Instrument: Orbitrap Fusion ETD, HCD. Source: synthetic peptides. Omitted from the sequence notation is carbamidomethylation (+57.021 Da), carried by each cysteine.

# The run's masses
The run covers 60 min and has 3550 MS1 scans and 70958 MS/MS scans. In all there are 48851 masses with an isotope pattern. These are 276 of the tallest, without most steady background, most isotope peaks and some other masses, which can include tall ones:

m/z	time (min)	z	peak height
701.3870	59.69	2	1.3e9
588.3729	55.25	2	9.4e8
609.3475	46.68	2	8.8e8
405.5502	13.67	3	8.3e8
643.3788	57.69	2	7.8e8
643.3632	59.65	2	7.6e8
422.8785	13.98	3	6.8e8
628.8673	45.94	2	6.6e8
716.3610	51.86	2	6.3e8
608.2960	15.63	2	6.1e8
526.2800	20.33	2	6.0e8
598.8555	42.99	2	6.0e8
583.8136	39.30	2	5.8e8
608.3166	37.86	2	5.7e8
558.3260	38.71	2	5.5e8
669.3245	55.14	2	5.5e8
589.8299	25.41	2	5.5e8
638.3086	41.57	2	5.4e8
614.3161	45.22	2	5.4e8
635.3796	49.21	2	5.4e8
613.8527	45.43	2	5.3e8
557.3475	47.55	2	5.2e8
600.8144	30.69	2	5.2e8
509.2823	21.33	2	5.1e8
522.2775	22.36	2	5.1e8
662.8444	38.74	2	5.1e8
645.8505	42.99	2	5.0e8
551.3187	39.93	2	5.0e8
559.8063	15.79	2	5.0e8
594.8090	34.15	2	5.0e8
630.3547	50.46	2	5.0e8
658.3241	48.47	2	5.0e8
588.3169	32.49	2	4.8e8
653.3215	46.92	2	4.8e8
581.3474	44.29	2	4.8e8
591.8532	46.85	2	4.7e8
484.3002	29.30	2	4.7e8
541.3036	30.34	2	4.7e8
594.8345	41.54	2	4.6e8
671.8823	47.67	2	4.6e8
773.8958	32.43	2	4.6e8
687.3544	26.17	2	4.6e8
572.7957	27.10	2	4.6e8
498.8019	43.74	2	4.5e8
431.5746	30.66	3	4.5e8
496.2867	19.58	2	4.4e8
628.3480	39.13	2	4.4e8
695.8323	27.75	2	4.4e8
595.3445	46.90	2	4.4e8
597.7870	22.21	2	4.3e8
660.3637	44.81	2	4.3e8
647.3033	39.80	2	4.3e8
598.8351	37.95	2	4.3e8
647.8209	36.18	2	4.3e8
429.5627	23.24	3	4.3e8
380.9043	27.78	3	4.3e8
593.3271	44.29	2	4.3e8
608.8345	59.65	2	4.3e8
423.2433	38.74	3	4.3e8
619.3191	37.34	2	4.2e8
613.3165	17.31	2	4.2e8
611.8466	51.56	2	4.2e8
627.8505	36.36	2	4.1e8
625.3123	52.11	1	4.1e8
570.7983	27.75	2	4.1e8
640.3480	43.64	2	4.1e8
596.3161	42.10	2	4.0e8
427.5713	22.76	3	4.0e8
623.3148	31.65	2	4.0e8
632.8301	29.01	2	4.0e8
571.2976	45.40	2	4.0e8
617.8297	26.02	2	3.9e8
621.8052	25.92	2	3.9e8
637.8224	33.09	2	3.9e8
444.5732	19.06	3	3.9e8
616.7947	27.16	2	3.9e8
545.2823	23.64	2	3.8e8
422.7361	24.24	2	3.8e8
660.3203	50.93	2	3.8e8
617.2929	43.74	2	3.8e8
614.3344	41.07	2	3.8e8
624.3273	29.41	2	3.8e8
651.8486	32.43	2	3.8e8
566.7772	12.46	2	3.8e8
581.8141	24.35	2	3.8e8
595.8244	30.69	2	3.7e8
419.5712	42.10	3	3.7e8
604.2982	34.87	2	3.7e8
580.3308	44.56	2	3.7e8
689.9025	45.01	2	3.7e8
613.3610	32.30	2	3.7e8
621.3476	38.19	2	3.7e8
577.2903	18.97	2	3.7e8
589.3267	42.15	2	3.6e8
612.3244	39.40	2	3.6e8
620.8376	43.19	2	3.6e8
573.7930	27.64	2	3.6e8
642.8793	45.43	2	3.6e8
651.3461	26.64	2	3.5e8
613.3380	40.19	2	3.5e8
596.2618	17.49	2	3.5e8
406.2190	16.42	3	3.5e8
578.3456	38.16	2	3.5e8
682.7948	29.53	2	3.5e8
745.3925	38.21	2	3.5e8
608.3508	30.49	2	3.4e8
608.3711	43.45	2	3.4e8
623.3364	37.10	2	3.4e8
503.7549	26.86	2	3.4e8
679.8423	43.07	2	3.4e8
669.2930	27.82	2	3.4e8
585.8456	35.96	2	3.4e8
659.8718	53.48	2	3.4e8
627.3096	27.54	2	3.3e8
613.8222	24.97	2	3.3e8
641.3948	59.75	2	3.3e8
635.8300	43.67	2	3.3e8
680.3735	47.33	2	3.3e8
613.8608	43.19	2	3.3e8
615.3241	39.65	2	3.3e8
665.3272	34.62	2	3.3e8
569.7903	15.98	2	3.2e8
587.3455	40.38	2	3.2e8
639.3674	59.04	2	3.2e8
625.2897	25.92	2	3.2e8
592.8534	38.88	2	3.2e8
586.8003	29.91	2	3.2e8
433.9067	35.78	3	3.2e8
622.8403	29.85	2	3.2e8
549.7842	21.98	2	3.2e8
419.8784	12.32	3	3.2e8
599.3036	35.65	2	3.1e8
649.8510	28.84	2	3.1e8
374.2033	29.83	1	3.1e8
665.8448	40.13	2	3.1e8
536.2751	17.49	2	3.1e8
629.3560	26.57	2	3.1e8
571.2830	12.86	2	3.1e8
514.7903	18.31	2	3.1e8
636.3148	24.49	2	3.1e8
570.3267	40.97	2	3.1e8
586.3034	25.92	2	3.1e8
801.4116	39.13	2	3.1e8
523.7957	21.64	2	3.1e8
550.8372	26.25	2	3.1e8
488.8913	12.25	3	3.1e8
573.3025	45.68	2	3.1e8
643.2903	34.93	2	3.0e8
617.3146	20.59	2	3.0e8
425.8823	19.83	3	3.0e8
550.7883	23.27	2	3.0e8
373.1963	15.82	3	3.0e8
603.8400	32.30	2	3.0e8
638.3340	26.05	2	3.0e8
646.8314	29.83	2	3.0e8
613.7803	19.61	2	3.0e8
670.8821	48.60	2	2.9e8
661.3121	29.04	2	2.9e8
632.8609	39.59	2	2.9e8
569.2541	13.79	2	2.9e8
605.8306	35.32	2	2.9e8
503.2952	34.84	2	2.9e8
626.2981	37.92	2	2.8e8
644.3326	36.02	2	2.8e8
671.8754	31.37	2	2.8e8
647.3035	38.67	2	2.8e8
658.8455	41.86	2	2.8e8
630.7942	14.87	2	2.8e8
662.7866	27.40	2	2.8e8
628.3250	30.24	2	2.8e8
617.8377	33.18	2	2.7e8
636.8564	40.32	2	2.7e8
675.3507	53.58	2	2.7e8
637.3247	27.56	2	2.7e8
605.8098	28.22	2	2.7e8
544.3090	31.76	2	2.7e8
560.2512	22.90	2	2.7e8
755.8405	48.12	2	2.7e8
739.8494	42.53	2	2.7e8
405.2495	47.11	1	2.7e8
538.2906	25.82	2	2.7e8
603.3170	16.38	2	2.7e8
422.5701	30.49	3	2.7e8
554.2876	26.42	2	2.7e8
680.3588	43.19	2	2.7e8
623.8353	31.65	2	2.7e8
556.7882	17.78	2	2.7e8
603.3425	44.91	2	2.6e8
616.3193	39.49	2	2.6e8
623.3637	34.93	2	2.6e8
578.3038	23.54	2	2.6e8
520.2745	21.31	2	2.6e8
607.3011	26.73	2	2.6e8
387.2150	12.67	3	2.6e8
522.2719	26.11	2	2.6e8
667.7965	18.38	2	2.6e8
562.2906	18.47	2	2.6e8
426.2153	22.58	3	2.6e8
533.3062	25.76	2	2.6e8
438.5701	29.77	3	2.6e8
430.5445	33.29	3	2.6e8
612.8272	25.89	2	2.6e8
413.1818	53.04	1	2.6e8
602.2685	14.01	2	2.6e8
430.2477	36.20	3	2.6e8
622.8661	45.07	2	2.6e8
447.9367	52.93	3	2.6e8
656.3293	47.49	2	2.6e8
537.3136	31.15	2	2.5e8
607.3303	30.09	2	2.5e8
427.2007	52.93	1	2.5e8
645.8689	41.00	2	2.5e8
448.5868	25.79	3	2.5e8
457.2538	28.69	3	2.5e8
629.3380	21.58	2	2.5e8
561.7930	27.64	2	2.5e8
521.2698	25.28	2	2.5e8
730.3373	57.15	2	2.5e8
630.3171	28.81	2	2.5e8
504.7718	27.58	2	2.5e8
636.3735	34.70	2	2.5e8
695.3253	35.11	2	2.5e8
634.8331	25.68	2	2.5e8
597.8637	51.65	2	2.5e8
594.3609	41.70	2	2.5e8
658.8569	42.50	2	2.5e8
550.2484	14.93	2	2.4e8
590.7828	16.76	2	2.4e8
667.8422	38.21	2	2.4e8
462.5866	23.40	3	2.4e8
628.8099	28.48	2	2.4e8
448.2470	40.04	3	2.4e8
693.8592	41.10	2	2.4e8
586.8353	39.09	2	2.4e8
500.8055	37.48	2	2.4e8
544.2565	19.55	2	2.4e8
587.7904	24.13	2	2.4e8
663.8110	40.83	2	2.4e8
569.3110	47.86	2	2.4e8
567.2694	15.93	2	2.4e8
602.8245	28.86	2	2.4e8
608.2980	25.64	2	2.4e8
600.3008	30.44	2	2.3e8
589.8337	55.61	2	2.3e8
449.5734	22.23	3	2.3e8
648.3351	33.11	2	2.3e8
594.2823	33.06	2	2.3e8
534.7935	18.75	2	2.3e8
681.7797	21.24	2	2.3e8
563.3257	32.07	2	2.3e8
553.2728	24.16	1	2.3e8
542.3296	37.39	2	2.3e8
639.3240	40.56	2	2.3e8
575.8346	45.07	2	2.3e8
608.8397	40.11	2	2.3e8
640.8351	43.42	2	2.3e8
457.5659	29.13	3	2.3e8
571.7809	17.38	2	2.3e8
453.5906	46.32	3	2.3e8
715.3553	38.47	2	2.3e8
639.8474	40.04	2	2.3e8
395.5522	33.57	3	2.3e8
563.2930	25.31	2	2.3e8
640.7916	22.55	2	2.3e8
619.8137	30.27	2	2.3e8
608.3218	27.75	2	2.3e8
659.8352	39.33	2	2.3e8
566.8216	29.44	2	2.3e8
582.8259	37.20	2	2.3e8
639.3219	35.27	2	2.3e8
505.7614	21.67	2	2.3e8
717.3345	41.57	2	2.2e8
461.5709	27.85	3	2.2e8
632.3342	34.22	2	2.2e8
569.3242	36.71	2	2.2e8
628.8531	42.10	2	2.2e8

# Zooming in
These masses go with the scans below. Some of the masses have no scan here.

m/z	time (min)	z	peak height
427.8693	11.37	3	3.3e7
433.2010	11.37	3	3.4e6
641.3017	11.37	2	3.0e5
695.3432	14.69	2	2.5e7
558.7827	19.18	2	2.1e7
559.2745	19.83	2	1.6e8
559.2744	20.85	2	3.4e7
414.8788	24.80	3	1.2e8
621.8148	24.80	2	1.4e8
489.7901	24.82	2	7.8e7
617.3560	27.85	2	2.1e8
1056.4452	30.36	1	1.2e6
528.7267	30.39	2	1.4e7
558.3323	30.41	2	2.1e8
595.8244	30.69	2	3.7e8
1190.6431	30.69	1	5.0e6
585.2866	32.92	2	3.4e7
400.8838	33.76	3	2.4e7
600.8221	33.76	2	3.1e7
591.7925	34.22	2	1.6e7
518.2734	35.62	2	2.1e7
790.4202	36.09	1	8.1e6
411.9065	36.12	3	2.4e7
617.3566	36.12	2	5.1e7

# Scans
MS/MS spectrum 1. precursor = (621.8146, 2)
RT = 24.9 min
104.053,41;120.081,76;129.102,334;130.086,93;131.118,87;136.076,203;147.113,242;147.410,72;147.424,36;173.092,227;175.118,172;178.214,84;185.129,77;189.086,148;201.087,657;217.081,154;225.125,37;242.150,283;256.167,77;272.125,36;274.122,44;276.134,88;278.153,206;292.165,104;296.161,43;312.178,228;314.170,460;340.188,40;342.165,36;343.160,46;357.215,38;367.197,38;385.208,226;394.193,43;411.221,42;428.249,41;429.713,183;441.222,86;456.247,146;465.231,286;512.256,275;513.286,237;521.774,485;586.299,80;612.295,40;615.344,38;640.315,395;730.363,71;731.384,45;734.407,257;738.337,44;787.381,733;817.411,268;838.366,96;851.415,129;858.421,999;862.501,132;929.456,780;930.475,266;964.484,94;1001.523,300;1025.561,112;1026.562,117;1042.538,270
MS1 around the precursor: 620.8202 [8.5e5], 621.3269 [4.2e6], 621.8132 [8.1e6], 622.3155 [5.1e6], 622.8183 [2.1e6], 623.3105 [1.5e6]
Assigned peaks:
m/z 175.118: y1 +R
m/z 312.178: y2 +H
m/z 441.222: y3 +E
m/z 512.256: y4 +A
m/z 640.315: y5 +Q
m/z 787.381: y6 +F
m/z 394.193: y6²⁺
m/z 858.421: y7 +A
m/z 429.713: y7²⁺
m/z 929.456: y8 +A
m/z 465.231: y8²⁺
m/z 1042.538: y9 +L
m/z 521.774: y9²⁺
m/z 586.299: y10²⁺ +E
m/z 201.087: b2 +AE
m/z 314.170: b3 +L
m/z 385.208: b4 +A
m/z 456.247: b5 +A
m/z 296.161: b3-H2O
m/z 367.197: b4-H2O
m/z 173.092: a2
m/z 357.215: a4
m/z 428.249: a5
m/z 185.129: internal-LA
m/z 256.167: internal-LAA
m/z 276.134: internal-FQ
m/z 120.081: imm F
Peptide call: AELAAFQAEHR
Assignment confidence: 99%

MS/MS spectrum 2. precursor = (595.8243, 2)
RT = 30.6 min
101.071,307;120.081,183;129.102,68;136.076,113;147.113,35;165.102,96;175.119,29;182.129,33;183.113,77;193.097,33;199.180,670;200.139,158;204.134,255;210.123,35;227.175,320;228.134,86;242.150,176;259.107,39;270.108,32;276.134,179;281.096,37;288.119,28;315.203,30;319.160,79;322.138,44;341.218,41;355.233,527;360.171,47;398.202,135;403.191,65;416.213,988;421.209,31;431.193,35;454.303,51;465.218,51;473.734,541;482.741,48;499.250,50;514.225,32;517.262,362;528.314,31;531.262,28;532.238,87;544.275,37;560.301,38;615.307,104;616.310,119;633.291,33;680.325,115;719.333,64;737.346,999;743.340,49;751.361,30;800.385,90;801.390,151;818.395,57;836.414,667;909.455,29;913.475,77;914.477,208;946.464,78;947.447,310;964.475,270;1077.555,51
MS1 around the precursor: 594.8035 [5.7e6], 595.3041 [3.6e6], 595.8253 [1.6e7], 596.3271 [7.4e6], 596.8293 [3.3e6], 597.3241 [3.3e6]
Assigned peaks:
m/z 147.113: y1 +K
m/z 204.134: y2 +G
m/z 319.160: y3 +D
m/z 416.213: y4 +P
m/z 517.262: y5 +T
m/z 680.325: y6 +Y
m/z 737.346: y7 +G
m/z 836.414: y8 +V
m/z 964.475: y9 +Q
m/z 482.741: y9²⁺
m/z 1077.555: y10 +L
m/z 227.175: b2 +LL
m/z 355.233: b3 +Q
m/z 454.303: b4 +V
m/z 129.102: y1-H2O
m/z 398.202: y4-H2O
m/z 499.250: y5-H2O
m/z 719.333: y7-H2O
m/z 360.171: y7-H2O²⁺
m/z 946.464: y9-H2O
m/z 947.447: y9-NH3
m/z 473.734: y9-H2O²⁺
m/z 199.180: a2
m/z 200.139: internal-QV-CO
m/z 228.134: internal-QV
m/z 242.150: internal-LQ
m/z 270.108: internal-PDG
m/z 322.138: internal-GYT
m/z 341.218: internal-LQV
m/z 421.209: internal-VGYT
m/z 101.071: imm Q
m/z 136.076: imm Y
Peptide call: LLQVGYTPDGK
Assignment confidence: 99%

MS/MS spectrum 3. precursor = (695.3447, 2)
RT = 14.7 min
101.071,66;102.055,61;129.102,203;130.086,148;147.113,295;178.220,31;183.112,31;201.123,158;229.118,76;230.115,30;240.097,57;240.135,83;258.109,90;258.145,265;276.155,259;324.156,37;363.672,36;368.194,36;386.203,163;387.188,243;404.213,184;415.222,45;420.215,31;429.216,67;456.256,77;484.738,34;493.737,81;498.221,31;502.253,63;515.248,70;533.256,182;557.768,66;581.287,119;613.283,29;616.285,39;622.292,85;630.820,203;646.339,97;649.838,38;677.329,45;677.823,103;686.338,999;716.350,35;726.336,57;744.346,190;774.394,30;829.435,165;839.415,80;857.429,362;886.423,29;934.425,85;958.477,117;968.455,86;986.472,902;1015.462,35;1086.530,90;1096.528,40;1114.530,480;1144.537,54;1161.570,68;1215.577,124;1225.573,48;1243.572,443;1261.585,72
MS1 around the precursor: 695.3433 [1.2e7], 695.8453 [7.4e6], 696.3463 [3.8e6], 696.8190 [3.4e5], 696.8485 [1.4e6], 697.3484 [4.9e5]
Assigned peaks:
m/z 147.113: y1 +K
m/z 276.155: y2 +E
m/z 404.213: y3 +Q
m/z 533.256: y4 +E
m/z 646.339: y5 +L
m/z 774.394: y6 +Q
m/z 934.425: y7 +C
m/z 1161.570: y9 +AR
m/z 581.287: y9²⁺
m/z 630.820: y10²⁺ +V
m/z 229.118: b2 +EV
m/z 456.256: b4 +AR
m/z 616.285: b5 +C
m/z 744.346: b6 +Q
m/z 857.429: b7 +L
m/z 429.216: b7²⁺
m/z 986.472: b8 +E
m/z 493.737: b8²⁺
m/z 1114.530: b9 +Q
m/z 557.768: b9²⁺
m/z 1243.572: b10 +E
m/z 622.292: b10²⁺
m/z 129.102: y1-H2O
m/z 130.086: y1-NH3
m/z 258.145: y2-H2O
m/z 386.203: y3-H2O
m/z 387.188: y3-NH3
m/z 515.248: y4-H2O
m/z 1144.537: y9-NH3
m/z 726.336: b6-H2O
m/z 363.672: b6-H2O²⁺
m/z 839.415: b7-H2O
m/z 420.215: b7-H2O²⁺
m/z 968.455: b8-H2O
m/z 484.738: b8-H2O²⁺
m/z 1096.528: b9-H2O
m/z 613.283: b10-H2O²⁺
m/z 102.055: a1
m/z 201.123: a2
m/z 716.350: a6
m/z 829.435: a7
m/z 958.477: a8
m/z 1086.530: a9
m/z 1215.577: a10
m/z 686.338: precursor-H2O²⁺
m/z 230.115: internal-EQ-CO
m/z 240.097: internal-EQ-H2O
m/z 258.109: internal-EQ
m/z 101.071: imm Q
Peptide call: EVARCQLEQEK
Assignment confidence: 99%

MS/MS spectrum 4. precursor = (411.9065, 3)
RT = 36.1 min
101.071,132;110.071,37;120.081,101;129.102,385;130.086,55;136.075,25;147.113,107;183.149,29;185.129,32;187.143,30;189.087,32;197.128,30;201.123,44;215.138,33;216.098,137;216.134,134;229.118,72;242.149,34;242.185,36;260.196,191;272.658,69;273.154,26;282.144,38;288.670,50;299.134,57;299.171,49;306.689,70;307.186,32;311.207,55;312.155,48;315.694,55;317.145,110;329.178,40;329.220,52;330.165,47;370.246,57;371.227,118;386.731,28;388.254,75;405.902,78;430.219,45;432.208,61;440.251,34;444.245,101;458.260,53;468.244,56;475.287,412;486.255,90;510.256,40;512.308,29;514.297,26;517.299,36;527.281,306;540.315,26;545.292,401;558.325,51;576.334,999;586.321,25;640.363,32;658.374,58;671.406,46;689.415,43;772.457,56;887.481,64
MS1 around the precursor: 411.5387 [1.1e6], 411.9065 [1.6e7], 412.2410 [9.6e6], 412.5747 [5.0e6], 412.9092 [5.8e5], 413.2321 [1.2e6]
Assigned peaks:
m/z 147.113: y1 +K
m/z 260.196: y2 +L
m/z 388.254: y3 +Q
m/z 475.287: y4 +S
m/z 576.334: y5 +T
m/z 288.670: y5²⁺
m/z 689.415: y6 +L
m/z 216.134: b2 +SK
m/z 329.220: b3 +I
m/z 444.245: b4 +D
m/z 545.292: b5 +T
m/z 273.154: b5²⁺
m/z 658.374: b6 +L
m/z 129.102: y1-H2O
m/z 130.086: y1-NH3
m/z 242.185: y2-H2O
m/z 370.246: y3-H2O
m/z 371.227: y3-NH3
m/z 458.260: y4-NH3
m/z 558.325: y5-H2O
m/z 671.406: y6-H2O
m/z 772.457: y7-H2O
m/z 386.731: y7-H2O²⁺
m/z 887.481: y8-H2O
m/z 311.207: b3-H2O
m/z 527.281: b5-H2O
m/z 640.363: b6-H2O
m/z 517.299: a5
m/z 405.902: precursor-H2O³⁺
m/z 187.143: internal-TL-CO
m/z 189.087: internal-TS
m/z 197.128: internal-TL-H2O
m/z 201.123: internal-ID-CO
m/z 215.138: internal-TL
m/z 216.098: internal-SQ
m/z 229.118: internal-ID
m/z 242.149: internal-QL
m/z 299.134: internal-TSQ-H2O
m/z 312.155: internal-IDT-H2O
m/z 317.145: internal-TSQ
m/z 329.178: internal-SQL
m/z 330.165: internal-IDT
m/z 101.071: imm Q
Peptide call: SKIDTLTSQLK
Assignment confidence: 99%

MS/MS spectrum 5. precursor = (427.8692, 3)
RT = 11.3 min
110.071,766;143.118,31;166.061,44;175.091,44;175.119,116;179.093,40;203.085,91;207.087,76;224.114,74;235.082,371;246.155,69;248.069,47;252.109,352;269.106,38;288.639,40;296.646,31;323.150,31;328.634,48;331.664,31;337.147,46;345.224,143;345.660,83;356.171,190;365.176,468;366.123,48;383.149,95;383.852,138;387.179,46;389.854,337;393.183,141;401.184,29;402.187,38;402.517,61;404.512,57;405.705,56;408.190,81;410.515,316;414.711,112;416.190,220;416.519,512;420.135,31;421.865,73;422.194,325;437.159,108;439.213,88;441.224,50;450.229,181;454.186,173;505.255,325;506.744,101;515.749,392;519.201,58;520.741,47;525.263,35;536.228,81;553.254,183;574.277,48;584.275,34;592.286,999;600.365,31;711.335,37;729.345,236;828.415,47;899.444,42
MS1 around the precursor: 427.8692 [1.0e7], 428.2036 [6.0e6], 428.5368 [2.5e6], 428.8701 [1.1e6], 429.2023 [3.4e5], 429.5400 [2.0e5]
Assigned peaks:
m/z 175.119: y1 +R
m/z 246.155: y2 +A
m/z 345.224: y3 +V
m/z 505.255: y4 +C
m/z 592.286: y5 +S
m/z 296.646: y5²⁺
m/z 729.345: y6 +H
m/z 365.176: y6²⁺
m/z 828.415: y7 +V
m/z 414.711: y7²⁺
m/z 899.444: y8 +A
m/z 450.229: y8²⁺
m/z 515.749: y9²⁺ +M
m/z 584.275: y10²⁺ +H
m/z 389.854: y10³⁺
m/z 252.109: b2 +NH
m/z 383.149: b3 +M
m/z 454.186: b4 +A
m/z 553.254: b5 +V
m/z 345.660: b6²⁺ +H
m/z 574.277: y5-H2O
m/z 711.335: y6-H2O
m/z 356.171: y6-H2O²⁺
m/z 405.705: y7-H2O²⁺
m/z 441.224: y8-H2O²⁺
m/z 506.744: y9-H2O²⁺
m/z 235.082: b2-NH3
m/z 366.123: b3-NH3
m/z 437.159: b4-NH3
m/z 536.228: b5-NH3
m/z 337.147: b6-NH3²⁺
m/z 224.114: a2
m/z 525.263: a5
m/z 421.865: precursor-H2O³⁺
m/z 422.194: precursor-NH3³⁺
m/z 175.091: internal-MA-CO
m/z 203.085: internal-MA
m/z 248.069: internal-SC
m/z 269.106: internal-HM
m/z 439.213: internal-HMAV
m/z 110.071: imm H
Peptide call: NHMAVHSCVAR
Assignment confidence: 99%

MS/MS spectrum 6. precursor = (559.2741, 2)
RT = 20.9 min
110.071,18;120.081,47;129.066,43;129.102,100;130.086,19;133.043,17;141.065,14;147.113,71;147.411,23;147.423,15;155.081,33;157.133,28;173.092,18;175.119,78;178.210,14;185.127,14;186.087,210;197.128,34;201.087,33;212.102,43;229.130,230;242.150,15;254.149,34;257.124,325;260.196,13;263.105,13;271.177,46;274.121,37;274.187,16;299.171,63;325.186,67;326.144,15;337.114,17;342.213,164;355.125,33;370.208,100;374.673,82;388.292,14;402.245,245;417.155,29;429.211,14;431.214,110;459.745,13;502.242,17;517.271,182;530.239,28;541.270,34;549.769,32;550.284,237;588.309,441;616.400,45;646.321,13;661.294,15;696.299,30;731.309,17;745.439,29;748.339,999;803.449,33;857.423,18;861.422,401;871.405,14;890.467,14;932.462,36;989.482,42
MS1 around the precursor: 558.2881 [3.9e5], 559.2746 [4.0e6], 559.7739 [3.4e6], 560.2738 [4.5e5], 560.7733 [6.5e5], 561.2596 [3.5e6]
Assigned peaks:
m/z 175.119: y1 +R
m/z 274.187: y2 +V
m/z 402.245: y4 +GA
m/z 517.271: y5 +N[+0.9840]
m/z 588.309: y6 +A
m/z 748.339: y7 +C
m/z 374.673: y7²⁺
m/z 861.422: y8 +L
m/z 431.214: y8²⁺
m/z 932.462: y9 +A
m/z 989.482: y10 +G
m/z 129.066: b2 +AG
m/z 186.087: b3 +G
m/z 257.124: b4 +A
m/z 370.208: b5 +L
m/z 530.239: b6 +C
m/z 731.309: y7-NH3
m/z 229.130: a4
m/z 342.213: a5
m/z 502.242: a6
m/z 157.133: internal-AL-CO
m/z 185.127: internal-AL
m/z 242.150: internal-GAL
m/z 274.121: internal-LC
m/z 299.171: internal-GGAL
m/z 133.043: imm C(cam)
Peptide call: AGGALCAN[+0.9840]GAVR
Assignment confidence: 99%

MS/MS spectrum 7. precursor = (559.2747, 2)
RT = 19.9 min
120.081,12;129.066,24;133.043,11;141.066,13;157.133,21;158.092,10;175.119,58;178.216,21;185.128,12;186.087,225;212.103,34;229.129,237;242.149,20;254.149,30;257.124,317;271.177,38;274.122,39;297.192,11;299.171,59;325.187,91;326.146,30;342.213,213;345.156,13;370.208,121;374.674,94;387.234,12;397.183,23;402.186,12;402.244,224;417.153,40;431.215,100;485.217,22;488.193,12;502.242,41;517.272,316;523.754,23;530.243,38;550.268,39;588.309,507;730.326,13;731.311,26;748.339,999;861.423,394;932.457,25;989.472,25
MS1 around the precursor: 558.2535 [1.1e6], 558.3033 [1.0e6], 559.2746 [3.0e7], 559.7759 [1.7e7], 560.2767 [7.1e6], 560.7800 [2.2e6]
Same precursor as scan 6. The peaks in common include scan 6's y4, y5, y6, y7, y7²⁺, y8, y8²⁺ and y9.
Assigned peaks:
m/z 175.119: y1 +R
m/z 402.244: y4 +GAV
m/z 517.272: y5 +N[+0.9840]
m/z 588.309: y6 +A
m/z 748.339: y7 +C
m/z 374.674: y7²⁺
m/z 861.423: y8 +L
m/z 431.215: y8²⁺
m/z 932.457: y9 +A
m/z 523.754: y11²⁺ +GG
m/z 129.066: b2 +AG
m/z 186.087: b3 +G
m/z 257.124: b4 +A
m/z 370.208: b5 +L
m/z 530.243: b6 +C
m/z 731.311: y7-NH3
m/z 158.092: a3
m/z 229.129: a4
m/z 342.213: a5
m/z 502.242: a6
m/z 550.268: precursor-H2O²⁺
m/z 157.133: internal-AL-CO
m/z 185.128: internal-AL
m/z 242.149: internal-GAL
m/z 274.122: internal-LC
m/z 299.171: internal-GGAL
m/z 345.156: internal-ALC
m/z 402.186: internal-GALC
m/z 133.043: imm C(cam)
Peptide call: AGGALCAN[+0.9840]GAVR
Assignment confidence: 99%

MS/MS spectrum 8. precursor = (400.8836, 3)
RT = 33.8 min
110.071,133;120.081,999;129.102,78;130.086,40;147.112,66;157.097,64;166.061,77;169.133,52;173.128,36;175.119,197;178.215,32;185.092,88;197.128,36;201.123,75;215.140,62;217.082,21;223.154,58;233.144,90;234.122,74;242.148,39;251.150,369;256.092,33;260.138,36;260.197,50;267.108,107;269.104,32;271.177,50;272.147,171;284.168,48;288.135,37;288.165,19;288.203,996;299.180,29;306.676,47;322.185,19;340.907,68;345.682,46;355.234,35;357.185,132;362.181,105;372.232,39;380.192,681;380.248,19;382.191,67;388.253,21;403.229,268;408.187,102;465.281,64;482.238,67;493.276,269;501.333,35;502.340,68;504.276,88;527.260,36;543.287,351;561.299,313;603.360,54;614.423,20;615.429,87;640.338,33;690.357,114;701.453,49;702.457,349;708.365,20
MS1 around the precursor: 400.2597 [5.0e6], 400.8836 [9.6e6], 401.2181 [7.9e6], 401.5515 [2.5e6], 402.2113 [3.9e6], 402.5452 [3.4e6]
Assigned peaks:
m/z 175.119: y1 +R
m/z 288.203: y2 +I
m/z 403.229: y3 +D
m/z 504.276: y4 +T
m/z 561.299: y5 +G
m/z 708.365: y6 +F
m/z 251.150: b2 +LH
m/z 380.192: b3 +E
m/z 493.276: b4 +L
m/z 640.338: b5 +F
m/z 271.177: y2-NH3
m/z 543.287: y5-H2O
m/z 272.147: y5-H2O²⁺
m/z 690.357: y6-H2O
m/z 345.682: y6-H2O²⁺
m/z 362.181: b3-H2O
m/z 223.154: a2
m/z 465.281: a4
m/z 217.082: internal-TD
m/z 267.108: internal-HE
m/z 527.260: internal-HELF
m/z 110.071: imm H
m/z 120.081: imm F
Peptide call: LHELFGTDIR
Assignment confidence: 99%

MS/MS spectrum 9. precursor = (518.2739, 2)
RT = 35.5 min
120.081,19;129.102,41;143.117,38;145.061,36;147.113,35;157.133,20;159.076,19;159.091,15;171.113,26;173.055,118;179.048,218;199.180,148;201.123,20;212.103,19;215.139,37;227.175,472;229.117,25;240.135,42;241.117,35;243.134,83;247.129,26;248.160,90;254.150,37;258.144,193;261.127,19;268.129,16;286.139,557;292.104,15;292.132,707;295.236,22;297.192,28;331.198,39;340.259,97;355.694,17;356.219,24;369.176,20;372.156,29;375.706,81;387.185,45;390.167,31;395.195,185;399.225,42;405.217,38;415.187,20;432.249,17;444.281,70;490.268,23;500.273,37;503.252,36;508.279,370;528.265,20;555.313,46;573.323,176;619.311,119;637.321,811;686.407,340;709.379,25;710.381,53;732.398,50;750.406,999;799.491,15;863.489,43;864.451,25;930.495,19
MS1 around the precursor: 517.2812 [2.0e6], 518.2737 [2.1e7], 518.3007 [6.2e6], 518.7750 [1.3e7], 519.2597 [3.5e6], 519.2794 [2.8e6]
Assigned peaks:
m/z 147.113: y1 +K
m/z 248.160: y2 +T
m/z 395.195: y3 +M[+15.9949]
m/z 508.279: y4 +I
m/z 637.321: y5 +E
m/z 750.406: y6 +L
m/z 375.706: y6²⁺
m/z 863.489: y7 +L
m/z 432.249: y7²⁺
m/z 173.055: b2 +DG
m/z 286.139: b3 +L
m/z 399.225: b4 +L
m/z 528.265: b5 +E
m/z 129.102: y1-H2O
m/z 331.198: y3-CH4SO
m/z 444.281: y4-CH4SO
m/z 490.268: y4-H2O
m/z 573.323: y5-CH4SO
m/z 619.311: y5-H2O
m/z 686.407: y6-CH4SO
m/z 732.398: y6-H2O
m/z 799.491: y7-CH4SO
m/z 268.129: b3-H2O
m/z 145.061: a2
m/z 258.144: a3
m/z 500.273: a5
m/z 143.117: internal-GL-CO
m/z 171.113: internal-GL
m/z 199.180: internal-LL-CO
m/z 215.139: internal-LE-CO
m/z 227.175: internal-LL
m/z 243.134: internal-LE
m/z 261.127: internal-IM[+15.9949]
m/z 356.219: internal-LLE
m/z 372.156: internal-EIM[+15.9949]-H2O
m/z 390.167: internal-EIM[+15.9949]
m/z 503.252: internal-LEIM[+15.9949]
Peptide call: DGLLEIM[+15.9949]TK
Assignment confidence: 99%

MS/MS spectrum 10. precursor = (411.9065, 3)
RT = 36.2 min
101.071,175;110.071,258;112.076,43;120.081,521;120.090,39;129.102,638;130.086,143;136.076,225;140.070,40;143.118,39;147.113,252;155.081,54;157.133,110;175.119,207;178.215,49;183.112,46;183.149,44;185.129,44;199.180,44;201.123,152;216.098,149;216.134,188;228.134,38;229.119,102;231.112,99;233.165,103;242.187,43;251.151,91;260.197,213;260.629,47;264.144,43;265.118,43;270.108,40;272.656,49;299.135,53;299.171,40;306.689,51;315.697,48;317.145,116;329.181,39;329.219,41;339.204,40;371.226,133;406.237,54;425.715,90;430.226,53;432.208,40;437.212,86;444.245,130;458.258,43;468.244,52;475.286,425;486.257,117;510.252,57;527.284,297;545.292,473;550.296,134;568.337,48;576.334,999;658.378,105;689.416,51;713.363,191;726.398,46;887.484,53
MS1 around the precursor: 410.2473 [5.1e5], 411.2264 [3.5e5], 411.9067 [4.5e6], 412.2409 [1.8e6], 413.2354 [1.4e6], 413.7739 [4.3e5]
The same precursor as scan 4 and at about the same time. Recurring here: that scan's b4, b5, b6, y1, y2, y4, y5 and y6.
Assigned peaks:
m/z 147.113: y1 +K
m/z 260.197: y2 +L
m/z 475.286: y4 +SQ
m/z 576.334: y5 +T
m/z 689.416: y6 +L
m/z 216.134: b2 +SK
m/z 329.219: b3 +I
m/z 444.245: b4 +D
m/z 545.292: b5 +T
m/z 658.378: b6 +L
m/z 129.102: y1-H2O
m/z 130.086: y1-NH3
m/z 242.187: y2-H2O
m/z 371.226: y3-NH3
m/z 458.258: y4-NH3
m/z 887.484: y8-H2O
m/z 527.284: b5-H2O
m/z 264.144: b5-H2O²⁺
m/z 201.123: internal-ID-CO
m/z 216.098: internal-SQ
m/z 229.119: internal-ID
m/z 299.135: internal-TSQ-H2O
m/z 317.145: internal-TSQ
m/z 329.181: internal-SQL
m/z 430.226: internal-LTSQ
m/z 101.071: imm Q
Peptide call: SKIDTLTSQLK
Assignment confidence: 99%

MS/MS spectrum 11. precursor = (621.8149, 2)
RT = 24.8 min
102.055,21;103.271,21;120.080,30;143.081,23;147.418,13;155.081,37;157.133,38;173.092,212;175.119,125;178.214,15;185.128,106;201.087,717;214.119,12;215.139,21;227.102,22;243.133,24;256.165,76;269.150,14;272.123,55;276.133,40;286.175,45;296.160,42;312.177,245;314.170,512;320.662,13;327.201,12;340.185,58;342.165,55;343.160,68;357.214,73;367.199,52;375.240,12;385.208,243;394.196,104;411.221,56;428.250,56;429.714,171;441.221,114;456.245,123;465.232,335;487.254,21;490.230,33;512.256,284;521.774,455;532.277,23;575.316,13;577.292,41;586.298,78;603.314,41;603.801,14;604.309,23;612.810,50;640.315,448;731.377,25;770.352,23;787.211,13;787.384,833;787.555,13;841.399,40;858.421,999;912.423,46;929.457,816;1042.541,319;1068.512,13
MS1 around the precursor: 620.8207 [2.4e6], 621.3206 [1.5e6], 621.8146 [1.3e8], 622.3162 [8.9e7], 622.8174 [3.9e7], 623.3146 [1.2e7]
Same precursor as scan 1 and at about the same time. The peaks in common include that scan's y6²⁺, y7, y7²⁺, y8, y8²⁺, y9, y9²⁺ and y10²⁺.
Assigned peaks:
m/z 175.119: y1 +R
m/z 312.177: y2 +H
m/z 441.221: y3 +E
m/z 512.256: y4 +A
m/z 640.315: y5 +Q
m/z 320.662: y5²⁺
m/z 787.384: y6 +F
m/z 394.196: y6²⁺
m/z 858.421: y7 +A
m/z 429.714: y7²⁺
m/z 929.457: y8 +A
m/z 465.232: y8²⁺
m/z 1042.541: y9 +L
m/z 521.774: y9²⁺
m/z 586.298: y10²⁺ +E
m/z 201.087: b2 +AE
m/z 314.170: b3 +L
m/z 385.208: b4 +A
m/z 456.245: b5 +A
m/z 603.314: b6 +F
m/z 731.377: b7 +Q
m/z 1068.512: b10 +AEH
m/z 770.352: y6-NH3
m/z 841.399: y7-NH3
m/z 912.423: y8-NH3
m/z 577.292: y10-H2O²⁺
m/z 296.160: b3-H2O
m/z 367.199: b4-H2O
m/z 173.092: a2
m/z 286.175: a3
m/z 357.214: a4
m/z 428.250: a5
m/z 575.316: a6
m/z 612.810: precursor-H2O²⁺
m/z 143.081: internal-AA
m/z 157.133: internal-LA-CO
m/z 185.128: internal-LA
m/z 215.139: internal-EL-CO
m/z 243.133: internal-EL
m/z 256.165: internal-LAA
m/z 276.133: internal-FQ
m/z 102.055: imm E
m/z 120.080: imm F
m/z 604.309: b6 iso1
Peptide call: AELAAFQAEHR
Assignment confidence: 99%

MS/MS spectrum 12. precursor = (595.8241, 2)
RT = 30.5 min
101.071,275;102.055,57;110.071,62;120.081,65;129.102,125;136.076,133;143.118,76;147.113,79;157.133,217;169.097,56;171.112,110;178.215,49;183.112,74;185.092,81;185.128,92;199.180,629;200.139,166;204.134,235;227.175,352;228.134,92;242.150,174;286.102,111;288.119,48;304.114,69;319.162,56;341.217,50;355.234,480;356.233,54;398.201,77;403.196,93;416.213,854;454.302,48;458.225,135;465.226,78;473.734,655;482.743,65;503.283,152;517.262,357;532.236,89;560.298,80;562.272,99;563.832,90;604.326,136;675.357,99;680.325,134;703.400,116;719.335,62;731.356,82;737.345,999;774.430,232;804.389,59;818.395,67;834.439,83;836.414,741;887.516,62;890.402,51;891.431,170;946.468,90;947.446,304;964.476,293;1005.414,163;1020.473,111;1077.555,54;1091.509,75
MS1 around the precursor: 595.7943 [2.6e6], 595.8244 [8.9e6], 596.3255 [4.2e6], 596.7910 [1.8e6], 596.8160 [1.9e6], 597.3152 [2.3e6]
The same precursor as scan 2 and at about the same time. The peaks in common include scan 2's y4, y5, y6, y7, y8, y9, y9²⁺ and y10.
Assigned peaks:
m/z 147.113: y1 +K
m/z 204.134: y2 +G
m/z 319.162: y3 +D
m/z 416.213: y4 +P
m/z 517.262: y5 +T
m/z 680.325: y6 +Y
m/z 737.345: y7 +G
m/z 836.414: y8 +V
m/z 964.476: y9 +Q
m/z 482.743: y9²⁺
m/z 1077.555: y10 +L
m/z 227.175: b2 +LL
m/z 355.234: b3 +Q
m/z 454.302: b4 +V
m/z 129.102: y1-H2O
m/z 398.201: y4-H2O
m/z 719.335: y7-H2O
m/z 946.468: y9-H2O
m/z 947.446: y9-NH3
m/z 473.734: y9-H2O²⁺
m/z 199.180: a2
m/z 200.139: internal-QV-CO
m/z 228.134: internal-QV
m/z 242.150: internal-LQ
m/z 341.217: internal-LQV
m/z 101.071: imm Q
m/z 136.076: imm Y
m/z 356.233: b3 iso1
Peptide call: LLQVGYTPDGK
Assignment confidence: 99%

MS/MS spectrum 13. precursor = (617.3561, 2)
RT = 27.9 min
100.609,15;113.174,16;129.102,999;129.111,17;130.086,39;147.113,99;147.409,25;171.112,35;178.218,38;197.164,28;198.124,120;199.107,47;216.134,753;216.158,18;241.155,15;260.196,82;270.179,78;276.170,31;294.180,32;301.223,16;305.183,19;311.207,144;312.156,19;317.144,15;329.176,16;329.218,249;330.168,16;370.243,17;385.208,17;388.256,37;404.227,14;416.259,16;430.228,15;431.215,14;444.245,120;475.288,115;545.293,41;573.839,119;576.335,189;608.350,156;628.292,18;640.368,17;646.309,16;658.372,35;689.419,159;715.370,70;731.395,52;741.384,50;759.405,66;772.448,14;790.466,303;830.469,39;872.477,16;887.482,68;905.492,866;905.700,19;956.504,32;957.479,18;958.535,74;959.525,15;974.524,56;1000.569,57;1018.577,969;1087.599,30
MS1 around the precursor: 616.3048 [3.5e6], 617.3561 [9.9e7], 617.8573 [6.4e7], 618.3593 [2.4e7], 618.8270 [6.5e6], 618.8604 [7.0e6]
The same neutral mass as scan 4, at another charge, but 8 min earlier. Recurring here: that scan's b5, b6, y1, y2, y3, y4, y5 and y6.
Assigned peaks:
m/z 147.113: y1 +K
m/z 260.196: y2 +L
m/z 388.256: y3 +Q
m/z 475.288: y4 +S
m/z 576.335: y5 +T
m/z 689.419: y6 +L
m/z 790.466: y7 +T
m/z 905.492: y8 +D
m/z 1018.577: y9 +I
m/z 573.839: y10²⁺ +K
m/z 216.134: b2 +SK
m/z 329.218: b3 +I
m/z 444.245: b4 +D
m/z 545.293: b5 +T
m/z 658.372: b6 +L
m/z 1087.599: b10
m/z 129.102: y1-H2O
m/z 130.086: y1-NH3
m/z 370.243: y3-H2O
m/z 772.448: y7-H2O
m/z 887.482: y8-H2O
m/z 1000.569: y9-H2O
m/z 198.124: b2-H2O
m/z 199.107: b2-NH3
m/z 311.207: b3-H2O
m/z 640.368: b6-H2O
m/z 956.504: b9-H2O
m/z 957.479: b9-NH3
m/z 301.223: a3
m/z 608.350: precursor-H2O²⁺
m/z 312.156: internal-IDT-H2O
m/z 317.144: internal-TSQ
m/z 329.176: internal-SQL
m/z 330.168: internal-IDT
m/z 430.228: internal-LTSQ
m/z 431.215: internal-DTLT
Peptide call: SKIDTLTSQLK
Assignment confidence: 99%

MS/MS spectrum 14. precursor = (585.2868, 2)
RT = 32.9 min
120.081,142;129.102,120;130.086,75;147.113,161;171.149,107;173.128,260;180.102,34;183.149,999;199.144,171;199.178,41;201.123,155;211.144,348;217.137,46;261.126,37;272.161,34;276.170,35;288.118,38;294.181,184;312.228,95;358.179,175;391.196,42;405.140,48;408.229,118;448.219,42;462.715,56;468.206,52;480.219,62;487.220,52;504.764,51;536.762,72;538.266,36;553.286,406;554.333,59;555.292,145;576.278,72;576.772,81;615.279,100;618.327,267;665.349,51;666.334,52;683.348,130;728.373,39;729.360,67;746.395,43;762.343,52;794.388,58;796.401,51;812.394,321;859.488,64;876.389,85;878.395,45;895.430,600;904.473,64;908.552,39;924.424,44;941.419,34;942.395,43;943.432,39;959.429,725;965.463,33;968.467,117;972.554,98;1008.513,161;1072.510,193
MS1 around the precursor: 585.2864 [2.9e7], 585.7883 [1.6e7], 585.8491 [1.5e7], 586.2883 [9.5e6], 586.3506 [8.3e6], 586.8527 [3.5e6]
Assigned peaks:
m/z 147.113: y1 +K
m/z 294.181: y2 +F
m/z 408.229: y3 +N
m/z 555.292: y4 +F
m/z 683.348: y5 +Q
m/z 812.394: y6 +E
m/z 959.429: y7 +M[+15.9949]
m/z 480.219: y7²⁺
m/z 1072.510: y8 +I
m/z 536.762: y8²⁺
m/z 211.144: b2 +PI
m/z 358.179: b3 +M[+15.9949]
m/z 487.220: b4 +E
m/z 615.279: b5 +Q
m/z 762.343: b6 +F
m/z 876.389: b7 +N
m/z 129.102: y1-H2O
m/z 130.086: y1-NH3
m/z 276.170: y2-H2O
m/z 391.196: y3-NH3
m/z 538.266: y4-NH3
m/z 794.388: y6-H2O
m/z 895.430: y7-CH4SO
m/z 941.419: y7-H2O
m/z 942.395: y7-NH3
m/z 448.219: y7-CH4SO²⁺
m/z 1008.513: y8-CH4SO
m/z 504.764: y8-CH4SO²⁺
m/z 183.149: a2
m/z 553.286: precursor-CH4SO²⁺
m/z 576.278: precursor-H2O²⁺
m/z 576.772: precursor-NH3²⁺
m/z 261.126: internal-IM[+15.9949]
m/z 405.140: internal-M[+15.9949]EQ
m/z 120.081: imm F
Peptide call: PIM[+15.9949]EQFNFK
Assignment confidence: 99%

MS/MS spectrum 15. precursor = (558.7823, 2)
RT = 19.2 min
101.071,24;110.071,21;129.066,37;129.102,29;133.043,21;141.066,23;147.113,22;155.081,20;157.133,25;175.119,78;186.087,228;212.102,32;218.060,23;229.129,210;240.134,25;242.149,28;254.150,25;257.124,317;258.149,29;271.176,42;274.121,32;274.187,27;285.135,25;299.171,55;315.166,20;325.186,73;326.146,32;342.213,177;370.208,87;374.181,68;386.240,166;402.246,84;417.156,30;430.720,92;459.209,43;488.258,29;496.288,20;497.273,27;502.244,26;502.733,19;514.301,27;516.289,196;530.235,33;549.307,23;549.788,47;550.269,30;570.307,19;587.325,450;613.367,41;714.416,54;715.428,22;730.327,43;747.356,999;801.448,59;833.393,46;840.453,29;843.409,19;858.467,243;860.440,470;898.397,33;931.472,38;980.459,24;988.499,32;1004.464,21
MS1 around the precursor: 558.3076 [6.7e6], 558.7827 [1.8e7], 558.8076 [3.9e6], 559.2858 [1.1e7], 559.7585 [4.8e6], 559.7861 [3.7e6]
Relative to scan 6, this peptide measures about 0.98 Da lighter. Shared peaks include that scan's b2, b3, b4, b5, b6, y1, y2 and y4. Shifted by that mass, divided by the ion's charge: that scan's y5 to 516.289, y6 to 587.325, y7 to 747.356, y7²⁺ to 374.181, y8 to 860.440.
Assigned peaks:
m/z 175.119: y1 +R
m/z 274.187: y2 +V
m/z 402.246: y4 +GA
m/z 516.289: y5 +N
m/z 587.325: y6 +A
m/z 747.356: y7 +C
m/z 374.181: y7²⁺
m/z 860.440: y8 +L
m/z 430.720: y8²⁺
m/z 931.472: y9 +A
m/z 988.499: y10 +G
m/z 129.066: b2 +AG
m/z 186.087: b3 +G
m/z 257.124: b4 +A
m/z 370.208: b5 +L
m/z 530.235: b6 +C
m/z 730.327: y7-NH3
m/z 101.071: a2
m/z 229.129: a4
m/z 342.213: a5
m/z 502.244: a6
m/z 550.269: precursor-NH3²⁺
m/z 242.149: internal-GAL
m/z 274.121: internal-LC
m/z 299.171: internal-GGAL
m/z 133.043: imm C(cam)
Peptide call: AGGALCANGAVR
Assignment confidence: 99%

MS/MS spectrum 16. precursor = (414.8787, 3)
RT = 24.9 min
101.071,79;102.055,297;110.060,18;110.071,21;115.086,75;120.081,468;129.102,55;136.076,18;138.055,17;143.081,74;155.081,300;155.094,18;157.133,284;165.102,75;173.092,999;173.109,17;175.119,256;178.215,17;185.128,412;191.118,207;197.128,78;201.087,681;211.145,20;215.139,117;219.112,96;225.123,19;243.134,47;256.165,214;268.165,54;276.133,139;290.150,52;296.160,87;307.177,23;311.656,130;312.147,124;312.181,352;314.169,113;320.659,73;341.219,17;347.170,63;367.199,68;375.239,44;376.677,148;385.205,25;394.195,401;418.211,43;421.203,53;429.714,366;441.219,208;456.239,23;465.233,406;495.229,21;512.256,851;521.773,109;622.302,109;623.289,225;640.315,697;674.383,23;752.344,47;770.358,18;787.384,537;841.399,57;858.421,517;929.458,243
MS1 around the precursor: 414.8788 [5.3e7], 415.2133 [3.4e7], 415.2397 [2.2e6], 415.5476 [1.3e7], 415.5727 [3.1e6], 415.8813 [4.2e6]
Same neutral mass as scan 1, at another charge and at about the same time. Shared peaks include scan 1's y5, y6, y6²⁺, y7, y7²⁺, y8, y8²⁺ and y9²⁺.
Assigned peaks:
m/z 175.119: y1 +R
m/z 441.219: y3 +EH
m/z 512.256: y4 +A
m/z 640.315: y5 +Q
m/z 320.659: y5²⁺
m/z 787.384: y6 +F
m/z 394.195: y6²⁺
m/z 858.421: y7 +A
m/z 429.714: y7²⁺
m/z 929.458: y8 +A
m/z 465.233: y8²⁺
m/z 521.773: y9²⁺ +L
m/z 201.087: b2 +AE
m/z 314.169: b3 +L
m/z 385.205: b4 +A
m/z 495.229: y4-NH3
m/z 622.302: y5-H2O
m/z 623.289: y5-NH3
m/z 311.656: y5-H2O²⁺
m/z 312.147: y5-NH3²⁺
m/z 770.358: y6-NH3
m/z 841.399: y7-NH3
m/z 421.203: y7-NH3²⁺
m/z 296.160: b3-H2O
m/z 367.199: b4-H2O
m/z 173.092: a2
m/z 115.086: internal-AA-CO
m/z 143.081: internal-AA
m/z 157.133: internal-LA-CO
m/z 185.128: internal-LA
m/z 191.118: internal-AF-CO
m/z 215.139: internal-EL-CO
m/z 219.112: internal-AF
m/z 225.123: internal-EL-H2O
m/z 243.134: internal-EL
m/z 256.165: internal-LAA
m/z 276.133: internal-FQ
m/z 290.150: internal-AAF
m/z 347.170: internal-AFQ
m/z 418.211: internal-AAFQ
m/z 101.071: imm Q
m/z 102.055: imm E
m/z 110.071: imm H
m/z 120.081: imm F
Peptide call: AELAAFQAEHR
Assignment confidence: 99%

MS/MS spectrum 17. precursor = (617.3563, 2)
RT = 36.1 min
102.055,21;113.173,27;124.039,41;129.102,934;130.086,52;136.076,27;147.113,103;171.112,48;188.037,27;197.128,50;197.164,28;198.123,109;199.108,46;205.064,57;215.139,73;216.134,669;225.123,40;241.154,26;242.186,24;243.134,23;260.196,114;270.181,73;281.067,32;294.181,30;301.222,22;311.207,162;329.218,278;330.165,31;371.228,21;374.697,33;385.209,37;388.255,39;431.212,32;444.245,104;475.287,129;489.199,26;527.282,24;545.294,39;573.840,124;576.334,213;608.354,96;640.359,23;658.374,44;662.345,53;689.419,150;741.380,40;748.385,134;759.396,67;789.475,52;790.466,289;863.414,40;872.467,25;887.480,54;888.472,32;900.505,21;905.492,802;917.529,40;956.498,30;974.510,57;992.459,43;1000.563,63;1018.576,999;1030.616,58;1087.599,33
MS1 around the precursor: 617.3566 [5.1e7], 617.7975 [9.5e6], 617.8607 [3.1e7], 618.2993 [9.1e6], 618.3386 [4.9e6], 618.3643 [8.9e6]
The same neutral mass as scan 4, at another charge and at about the same time. Shared peaks include that scan's b5, b6, y1, y2, y3, y4, y5 and y6.
Assigned peaks:
m/z 147.113: y1 +K
m/z 260.196: y2 +L
m/z 388.255: y3 +Q
m/z 475.287: y4 +S
m/z 576.334: y5 +T
m/z 689.419: y6 +L
m/z 790.466: y7 +T
m/z 905.492: y8 +D
m/z 1018.576: y9 +I
m/z 573.840: y10²⁺ +K
m/z 216.134: b2 +SK
m/z 329.218: b3 +I
m/z 444.245: b4 +D
m/z 545.294: b5 +T
m/z 658.374: b6 +L
m/z 974.510: b9 +TSQ
m/z 1087.599: b10 +L
m/z 129.102: y1-H2O
m/z 130.086: y1-NH3
m/z 242.186: y2-H2O
m/z 371.228: y3-NH3
m/z 887.480: y8-H2O
m/z 888.472: y8-NH3
m/z 1000.563: y9-H2O
m/z 198.123: b2-H2O
m/z 199.108: b2-NH3
m/z 311.207: b3-H2O
m/z 527.282: b5-H2O
m/z 956.498: b9-H2O
m/z 301.222: a3
m/z 608.354: precursor-H2O²⁺
m/z 197.128: internal-TL-H2O
m/z 215.139: internal-TL
m/z 330.165: internal-IDT
m/z 431.212: internal-DTLT
Peptide call: SKIDTLTSQLK
Assignment confidence: 99%

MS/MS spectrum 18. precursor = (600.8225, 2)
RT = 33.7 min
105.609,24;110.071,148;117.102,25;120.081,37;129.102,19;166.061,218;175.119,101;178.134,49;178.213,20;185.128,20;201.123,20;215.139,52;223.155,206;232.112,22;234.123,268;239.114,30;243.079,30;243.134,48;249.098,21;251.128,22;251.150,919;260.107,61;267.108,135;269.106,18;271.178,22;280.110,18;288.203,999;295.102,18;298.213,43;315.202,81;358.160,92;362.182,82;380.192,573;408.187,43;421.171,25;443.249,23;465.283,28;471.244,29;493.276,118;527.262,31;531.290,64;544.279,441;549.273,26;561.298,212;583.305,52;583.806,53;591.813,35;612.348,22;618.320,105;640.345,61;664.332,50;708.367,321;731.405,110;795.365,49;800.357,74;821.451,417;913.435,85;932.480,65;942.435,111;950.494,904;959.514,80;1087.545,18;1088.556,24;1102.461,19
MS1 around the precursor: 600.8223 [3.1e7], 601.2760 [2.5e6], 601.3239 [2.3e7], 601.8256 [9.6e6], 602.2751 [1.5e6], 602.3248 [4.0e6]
The same neutral mass as scan 8, at another charge and at about the same time. Shared peaks include scan 8's b2, b3, b4, b5, y1, y2, y5 and y6.
Assigned peaks:
m/z 175.119: y1 +R
m/z 288.203: y2 +I
m/z 561.298: y5 +GTD
m/z 708.367: y6 +F
m/z 821.451: y7 +L
m/z 950.494: y8 +E
m/z 1087.545: y9 +H
m/z 544.279: y9²⁺
m/z 251.150: b2 +LH
m/z 380.192: b3 +E
m/z 493.276: b4 +L
m/z 640.345: b5 +F
m/z 913.435: b8 +GTD
m/z 271.178: y2-NH3
m/z 932.480: y8-H2O
m/z 362.182: b3-H2O
m/z 223.155: a2
m/z 465.283: a4
m/z 612.348: a5
m/z 591.813: precursor-H2O²⁺
m/z 215.139: internal-EL-CO
m/z 239.114: internal-HE-CO
m/z 243.134: internal-EL
m/z 249.098: internal-HE-H2O
m/z 267.108: internal-HE
m/z 421.171: internal-FGTD
m/z 527.262: internal-HELF
m/z 110.071: imm H
m/z 120.081: imm F
m/z 1088.556: y9 iso1
Peptide call: LHELFGTDIR
Assignment confidence: 99%

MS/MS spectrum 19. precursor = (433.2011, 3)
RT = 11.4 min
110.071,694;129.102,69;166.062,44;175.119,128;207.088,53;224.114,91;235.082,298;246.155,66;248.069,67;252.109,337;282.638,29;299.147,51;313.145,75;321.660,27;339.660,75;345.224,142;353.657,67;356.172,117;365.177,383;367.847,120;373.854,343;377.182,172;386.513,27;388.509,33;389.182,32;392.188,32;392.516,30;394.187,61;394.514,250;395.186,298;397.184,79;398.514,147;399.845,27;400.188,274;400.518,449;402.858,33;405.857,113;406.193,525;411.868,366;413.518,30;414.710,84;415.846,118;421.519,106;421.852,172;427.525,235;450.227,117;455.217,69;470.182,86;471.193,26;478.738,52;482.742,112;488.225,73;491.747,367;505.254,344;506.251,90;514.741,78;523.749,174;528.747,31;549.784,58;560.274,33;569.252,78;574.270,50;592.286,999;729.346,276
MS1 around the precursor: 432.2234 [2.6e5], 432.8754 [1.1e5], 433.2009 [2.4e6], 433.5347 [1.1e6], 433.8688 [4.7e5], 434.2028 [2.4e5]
Relative to scan 5, this peptide measures about 16.00 Da heavier. Shared peaks include scan 5's y2, y3, y4, y5, y6, y6²⁺, y7²⁺ and y8²⁺. Shifted by that mass, divided by the ion's charge: that scan's b4 to 470.182, b5 to 569.252, b6²⁺ to 353.657, y9²⁺ to 523.749, y10³⁺ to 395.186.
Assigned peaks:
m/z 175.119: y1 +R
m/z 246.155: y2 +A
m/z 345.224: y3 +V
m/z 505.254: y4 +C
m/z 592.286: y5 +S
m/z 729.346: y6 +H
m/z 365.177: y6²⁺
m/z 414.710: y7²⁺ +V
m/z 450.227: y8²⁺ +A
m/z 523.749: y9²⁺ +M[+15.9949]
m/z 395.186: y10³⁺ +H
m/z 252.109: b2 +NH
m/z 470.182: b4 +M[+15.9949]A
m/z 569.252: b5 +V
m/z 353.657: b6²⁺ +H
m/z 488.225: y4-NH3
m/z 574.270: y5-H2O
m/z 356.172: y6-H2O²⁺
m/z 406.193: y7-NH3²⁺
m/z 491.747: y9-CH4SO²⁺
m/z 514.741: y9-H2O²⁺
m/z 235.082: b2-NH3
m/z 224.114: a2
m/z 411.868: precursor-CH4SO³⁺
m/z 427.525: precursor-NH3³⁺
m/z 248.069: internal-SC
m/z 110.071: imm H
m/z 471.193: b4 iso1
m/z 506.251: y4 iso1
Peptide call: NHM[+15.9949]AVHSCVAR
Assignment confidence: 99%

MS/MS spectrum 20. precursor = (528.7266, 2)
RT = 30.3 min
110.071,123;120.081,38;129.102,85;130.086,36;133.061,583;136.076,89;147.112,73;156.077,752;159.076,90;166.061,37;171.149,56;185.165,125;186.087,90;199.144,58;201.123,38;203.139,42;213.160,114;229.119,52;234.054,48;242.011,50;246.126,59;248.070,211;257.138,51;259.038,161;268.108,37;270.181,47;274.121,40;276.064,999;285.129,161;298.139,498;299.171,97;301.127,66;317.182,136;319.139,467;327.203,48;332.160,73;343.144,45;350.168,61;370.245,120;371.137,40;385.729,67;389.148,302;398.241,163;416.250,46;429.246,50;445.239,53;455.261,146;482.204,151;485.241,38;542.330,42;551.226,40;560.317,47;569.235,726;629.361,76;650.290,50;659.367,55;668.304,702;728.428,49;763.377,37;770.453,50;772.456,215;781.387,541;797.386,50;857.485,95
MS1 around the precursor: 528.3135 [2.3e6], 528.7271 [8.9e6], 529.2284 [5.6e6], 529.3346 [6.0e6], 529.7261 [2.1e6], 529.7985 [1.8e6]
Assigned peaks:
m/z 156.077: y1 +H
m/z 319.139: y2 +Y
m/z 482.204: y3 +Y
m/z 569.235: y4 +S
m/z 668.304: y5 +V
m/z 781.387: y6 +L
m/z 276.064: b2 +DC
m/z 389.148: b3 +L
m/z 301.127: y2-H2O
m/z 551.226: y4-H2O
m/z 650.290: y5-H2O
m/z 763.377: y6-H2O
m/z 371.137: b3-H2O
m/z 248.070: a2
m/z 185.165: internal-LV-CO
m/z 213.160: internal-LV
m/z 246.126: internal-CL-CO
m/z 274.121: internal-CL
m/z 332.160: internal-VSY-H2O
m/z 350.168: internal-VSY
m/z 110.071: imm H
m/z 136.076: imm Y
Peptide call: DCLVSYYH
Assignment confidence: 99%

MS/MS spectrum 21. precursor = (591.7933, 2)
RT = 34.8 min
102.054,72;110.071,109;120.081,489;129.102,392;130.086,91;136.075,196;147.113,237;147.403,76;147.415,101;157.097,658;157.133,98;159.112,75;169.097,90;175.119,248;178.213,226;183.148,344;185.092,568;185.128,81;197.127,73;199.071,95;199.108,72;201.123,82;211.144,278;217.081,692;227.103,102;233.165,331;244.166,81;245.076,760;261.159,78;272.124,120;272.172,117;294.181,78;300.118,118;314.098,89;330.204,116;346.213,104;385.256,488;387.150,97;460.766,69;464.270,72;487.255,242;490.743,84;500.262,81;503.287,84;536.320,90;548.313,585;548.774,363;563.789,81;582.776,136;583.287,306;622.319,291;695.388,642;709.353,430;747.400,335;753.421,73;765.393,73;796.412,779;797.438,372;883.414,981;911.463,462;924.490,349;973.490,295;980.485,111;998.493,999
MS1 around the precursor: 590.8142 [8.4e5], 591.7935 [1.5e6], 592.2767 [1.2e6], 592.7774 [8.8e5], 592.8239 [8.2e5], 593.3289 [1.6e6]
Assigned peaks:
m/z 175.119: y1 +R
m/z 385.256: y3 +PI
m/z 548.313: y4 +Y
m/z 695.388: y5 +F
m/z 911.463: y7 +DT
m/z 998.493: y8 +S
m/z 185.092: b2 +SP
m/z 272.124: b3 +S
m/z 387.150: b4 +D
m/z 980.485: y8-H2O
m/z 490.743: y8-H2O²⁺
m/z 157.097: a2
m/z 183.148: internal-PI-CO
m/z 199.071: internal-DT-H2O
m/z 211.144: internal-PI
m/z 217.081: internal-DT
m/z 300.118: internal-PSD
m/z 120.081: imm F
m/z 136.075: imm Y
Peptide call: SPSDTFYPIR
Assignment confidence: 99%

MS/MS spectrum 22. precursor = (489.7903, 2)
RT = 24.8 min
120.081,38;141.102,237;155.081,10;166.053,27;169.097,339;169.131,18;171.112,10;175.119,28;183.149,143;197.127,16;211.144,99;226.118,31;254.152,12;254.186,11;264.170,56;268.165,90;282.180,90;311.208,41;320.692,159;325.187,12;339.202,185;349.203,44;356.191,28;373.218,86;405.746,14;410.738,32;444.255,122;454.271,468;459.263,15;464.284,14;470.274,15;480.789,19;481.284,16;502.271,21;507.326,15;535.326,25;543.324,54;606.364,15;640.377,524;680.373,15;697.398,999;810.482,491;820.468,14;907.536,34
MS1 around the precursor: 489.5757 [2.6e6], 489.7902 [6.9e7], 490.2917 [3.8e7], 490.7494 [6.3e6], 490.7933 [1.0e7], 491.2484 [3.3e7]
Assigned peaks:
m/z 175.119: y1 +R
m/z 373.218: y3 +PT
m/z 444.255: y4 +A
m/z 543.324: y5 +V
m/z 640.377: y6 +P
m/z 320.692: y6²⁺
m/z 697.398: y7 +G
m/z 349.203: y7²⁺
m/z 810.482: y8 +L
m/z 405.746: y8²⁺
m/z 907.536: y9 +P
m/z 454.271: y9²⁺
m/z 169.097: b2 +AP
m/z 282.180: b3 +L
m/z 339.202: b4 +G
m/z 535.326: b6 +PV
m/z 606.364: b7 +A
m/z 356.191: y3-NH3
m/z 680.373: y7-NH3
m/z 264.170: b3-H2O
m/z 141.102: a2
m/z 254.186: a3
m/z 311.208: a4
m/z 507.326: a6
m/z 480.789: precursor-H2O²⁺
m/z 155.081: internal-GP
m/z 169.131: internal-PV-CO
m/z 171.112: internal-LG
m/z 183.149: internal-PL-CO
m/z 197.127: internal-PV
m/z 211.144: internal-PL
m/z 254.152: internal-GPV
m/z 268.165: internal-PLG
m/z 325.187: internal-GPVA
m/z 464.284: internal-PLGPV
m/z 481.284: precursor-H2O²⁺ iso1
Peptide call: APLGPVAPTR
Assignment confidence: 99%

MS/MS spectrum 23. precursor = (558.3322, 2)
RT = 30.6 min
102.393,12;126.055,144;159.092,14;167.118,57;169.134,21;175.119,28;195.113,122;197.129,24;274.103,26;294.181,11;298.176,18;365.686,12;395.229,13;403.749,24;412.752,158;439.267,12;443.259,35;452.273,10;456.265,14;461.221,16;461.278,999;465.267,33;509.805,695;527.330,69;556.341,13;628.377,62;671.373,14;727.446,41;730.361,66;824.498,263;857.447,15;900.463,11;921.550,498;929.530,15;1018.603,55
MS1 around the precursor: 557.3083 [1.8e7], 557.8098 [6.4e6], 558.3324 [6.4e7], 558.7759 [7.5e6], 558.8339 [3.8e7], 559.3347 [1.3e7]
Assigned peaks:
m/z 175.119: y1 +R
m/z 527.330: y5
m/z 628.377: y6 +T
m/z 727.446: y7 +V
m/z 824.498: y8 +P
m/z 412.752: y8²⁺
m/z 921.550: y9 +P
m/z 461.278: y9²⁺
m/z 1018.603: y10 +P
m/z 509.805: y10²⁺
m/z 195.113: b2 +PP
m/z 403.749: y8-H2O²⁺
m/z 452.273: y9-H2O²⁺
m/z 167.118: a2
m/z 169.134: internal-PV-CO
m/z 197.129: internal-PV
m/z 294.181: internal-PPV
m/z 298.176: internal-PVT
m/z 395.229: internal-PPVT
Peptide call: PPPPVTPAALR
Assignment confidence: 99%

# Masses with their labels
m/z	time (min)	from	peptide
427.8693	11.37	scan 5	NHMAVHSCVAR
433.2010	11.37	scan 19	NHM[+15.9949]AVHSCVAR
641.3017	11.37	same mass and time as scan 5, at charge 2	NHMAVHSCVAR
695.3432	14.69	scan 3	EVARCQLEQEK
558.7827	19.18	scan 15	AGGALCANGAVR
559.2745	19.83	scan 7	AGGALCAN[+0.9840]GAVR
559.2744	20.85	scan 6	AGGALCAN[+0.9840]GAVR
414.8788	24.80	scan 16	AELAAFQAEHR
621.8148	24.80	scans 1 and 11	AELAAFQAEHR
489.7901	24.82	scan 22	APLGPVAPTR
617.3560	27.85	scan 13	SKIDTLTSQLK
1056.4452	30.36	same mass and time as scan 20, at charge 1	DCLVSYYH
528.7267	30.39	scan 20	DCLVSYYH
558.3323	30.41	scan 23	PPPPVTPAALR
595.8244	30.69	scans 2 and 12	LLQVGYTPDGK
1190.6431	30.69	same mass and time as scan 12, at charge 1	LLQVGYTPDGK
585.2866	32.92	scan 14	PIM[+15.9949]EQFNFK
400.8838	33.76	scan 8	LHELFGTDIR
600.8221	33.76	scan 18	LHELFGTDIR
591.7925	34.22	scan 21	SPSDTFYPIR
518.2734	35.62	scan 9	DGLLEIM[+15.9949]TK
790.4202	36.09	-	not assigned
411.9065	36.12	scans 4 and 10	SKIDTLTSQLK
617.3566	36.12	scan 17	SKIDTLTSQLK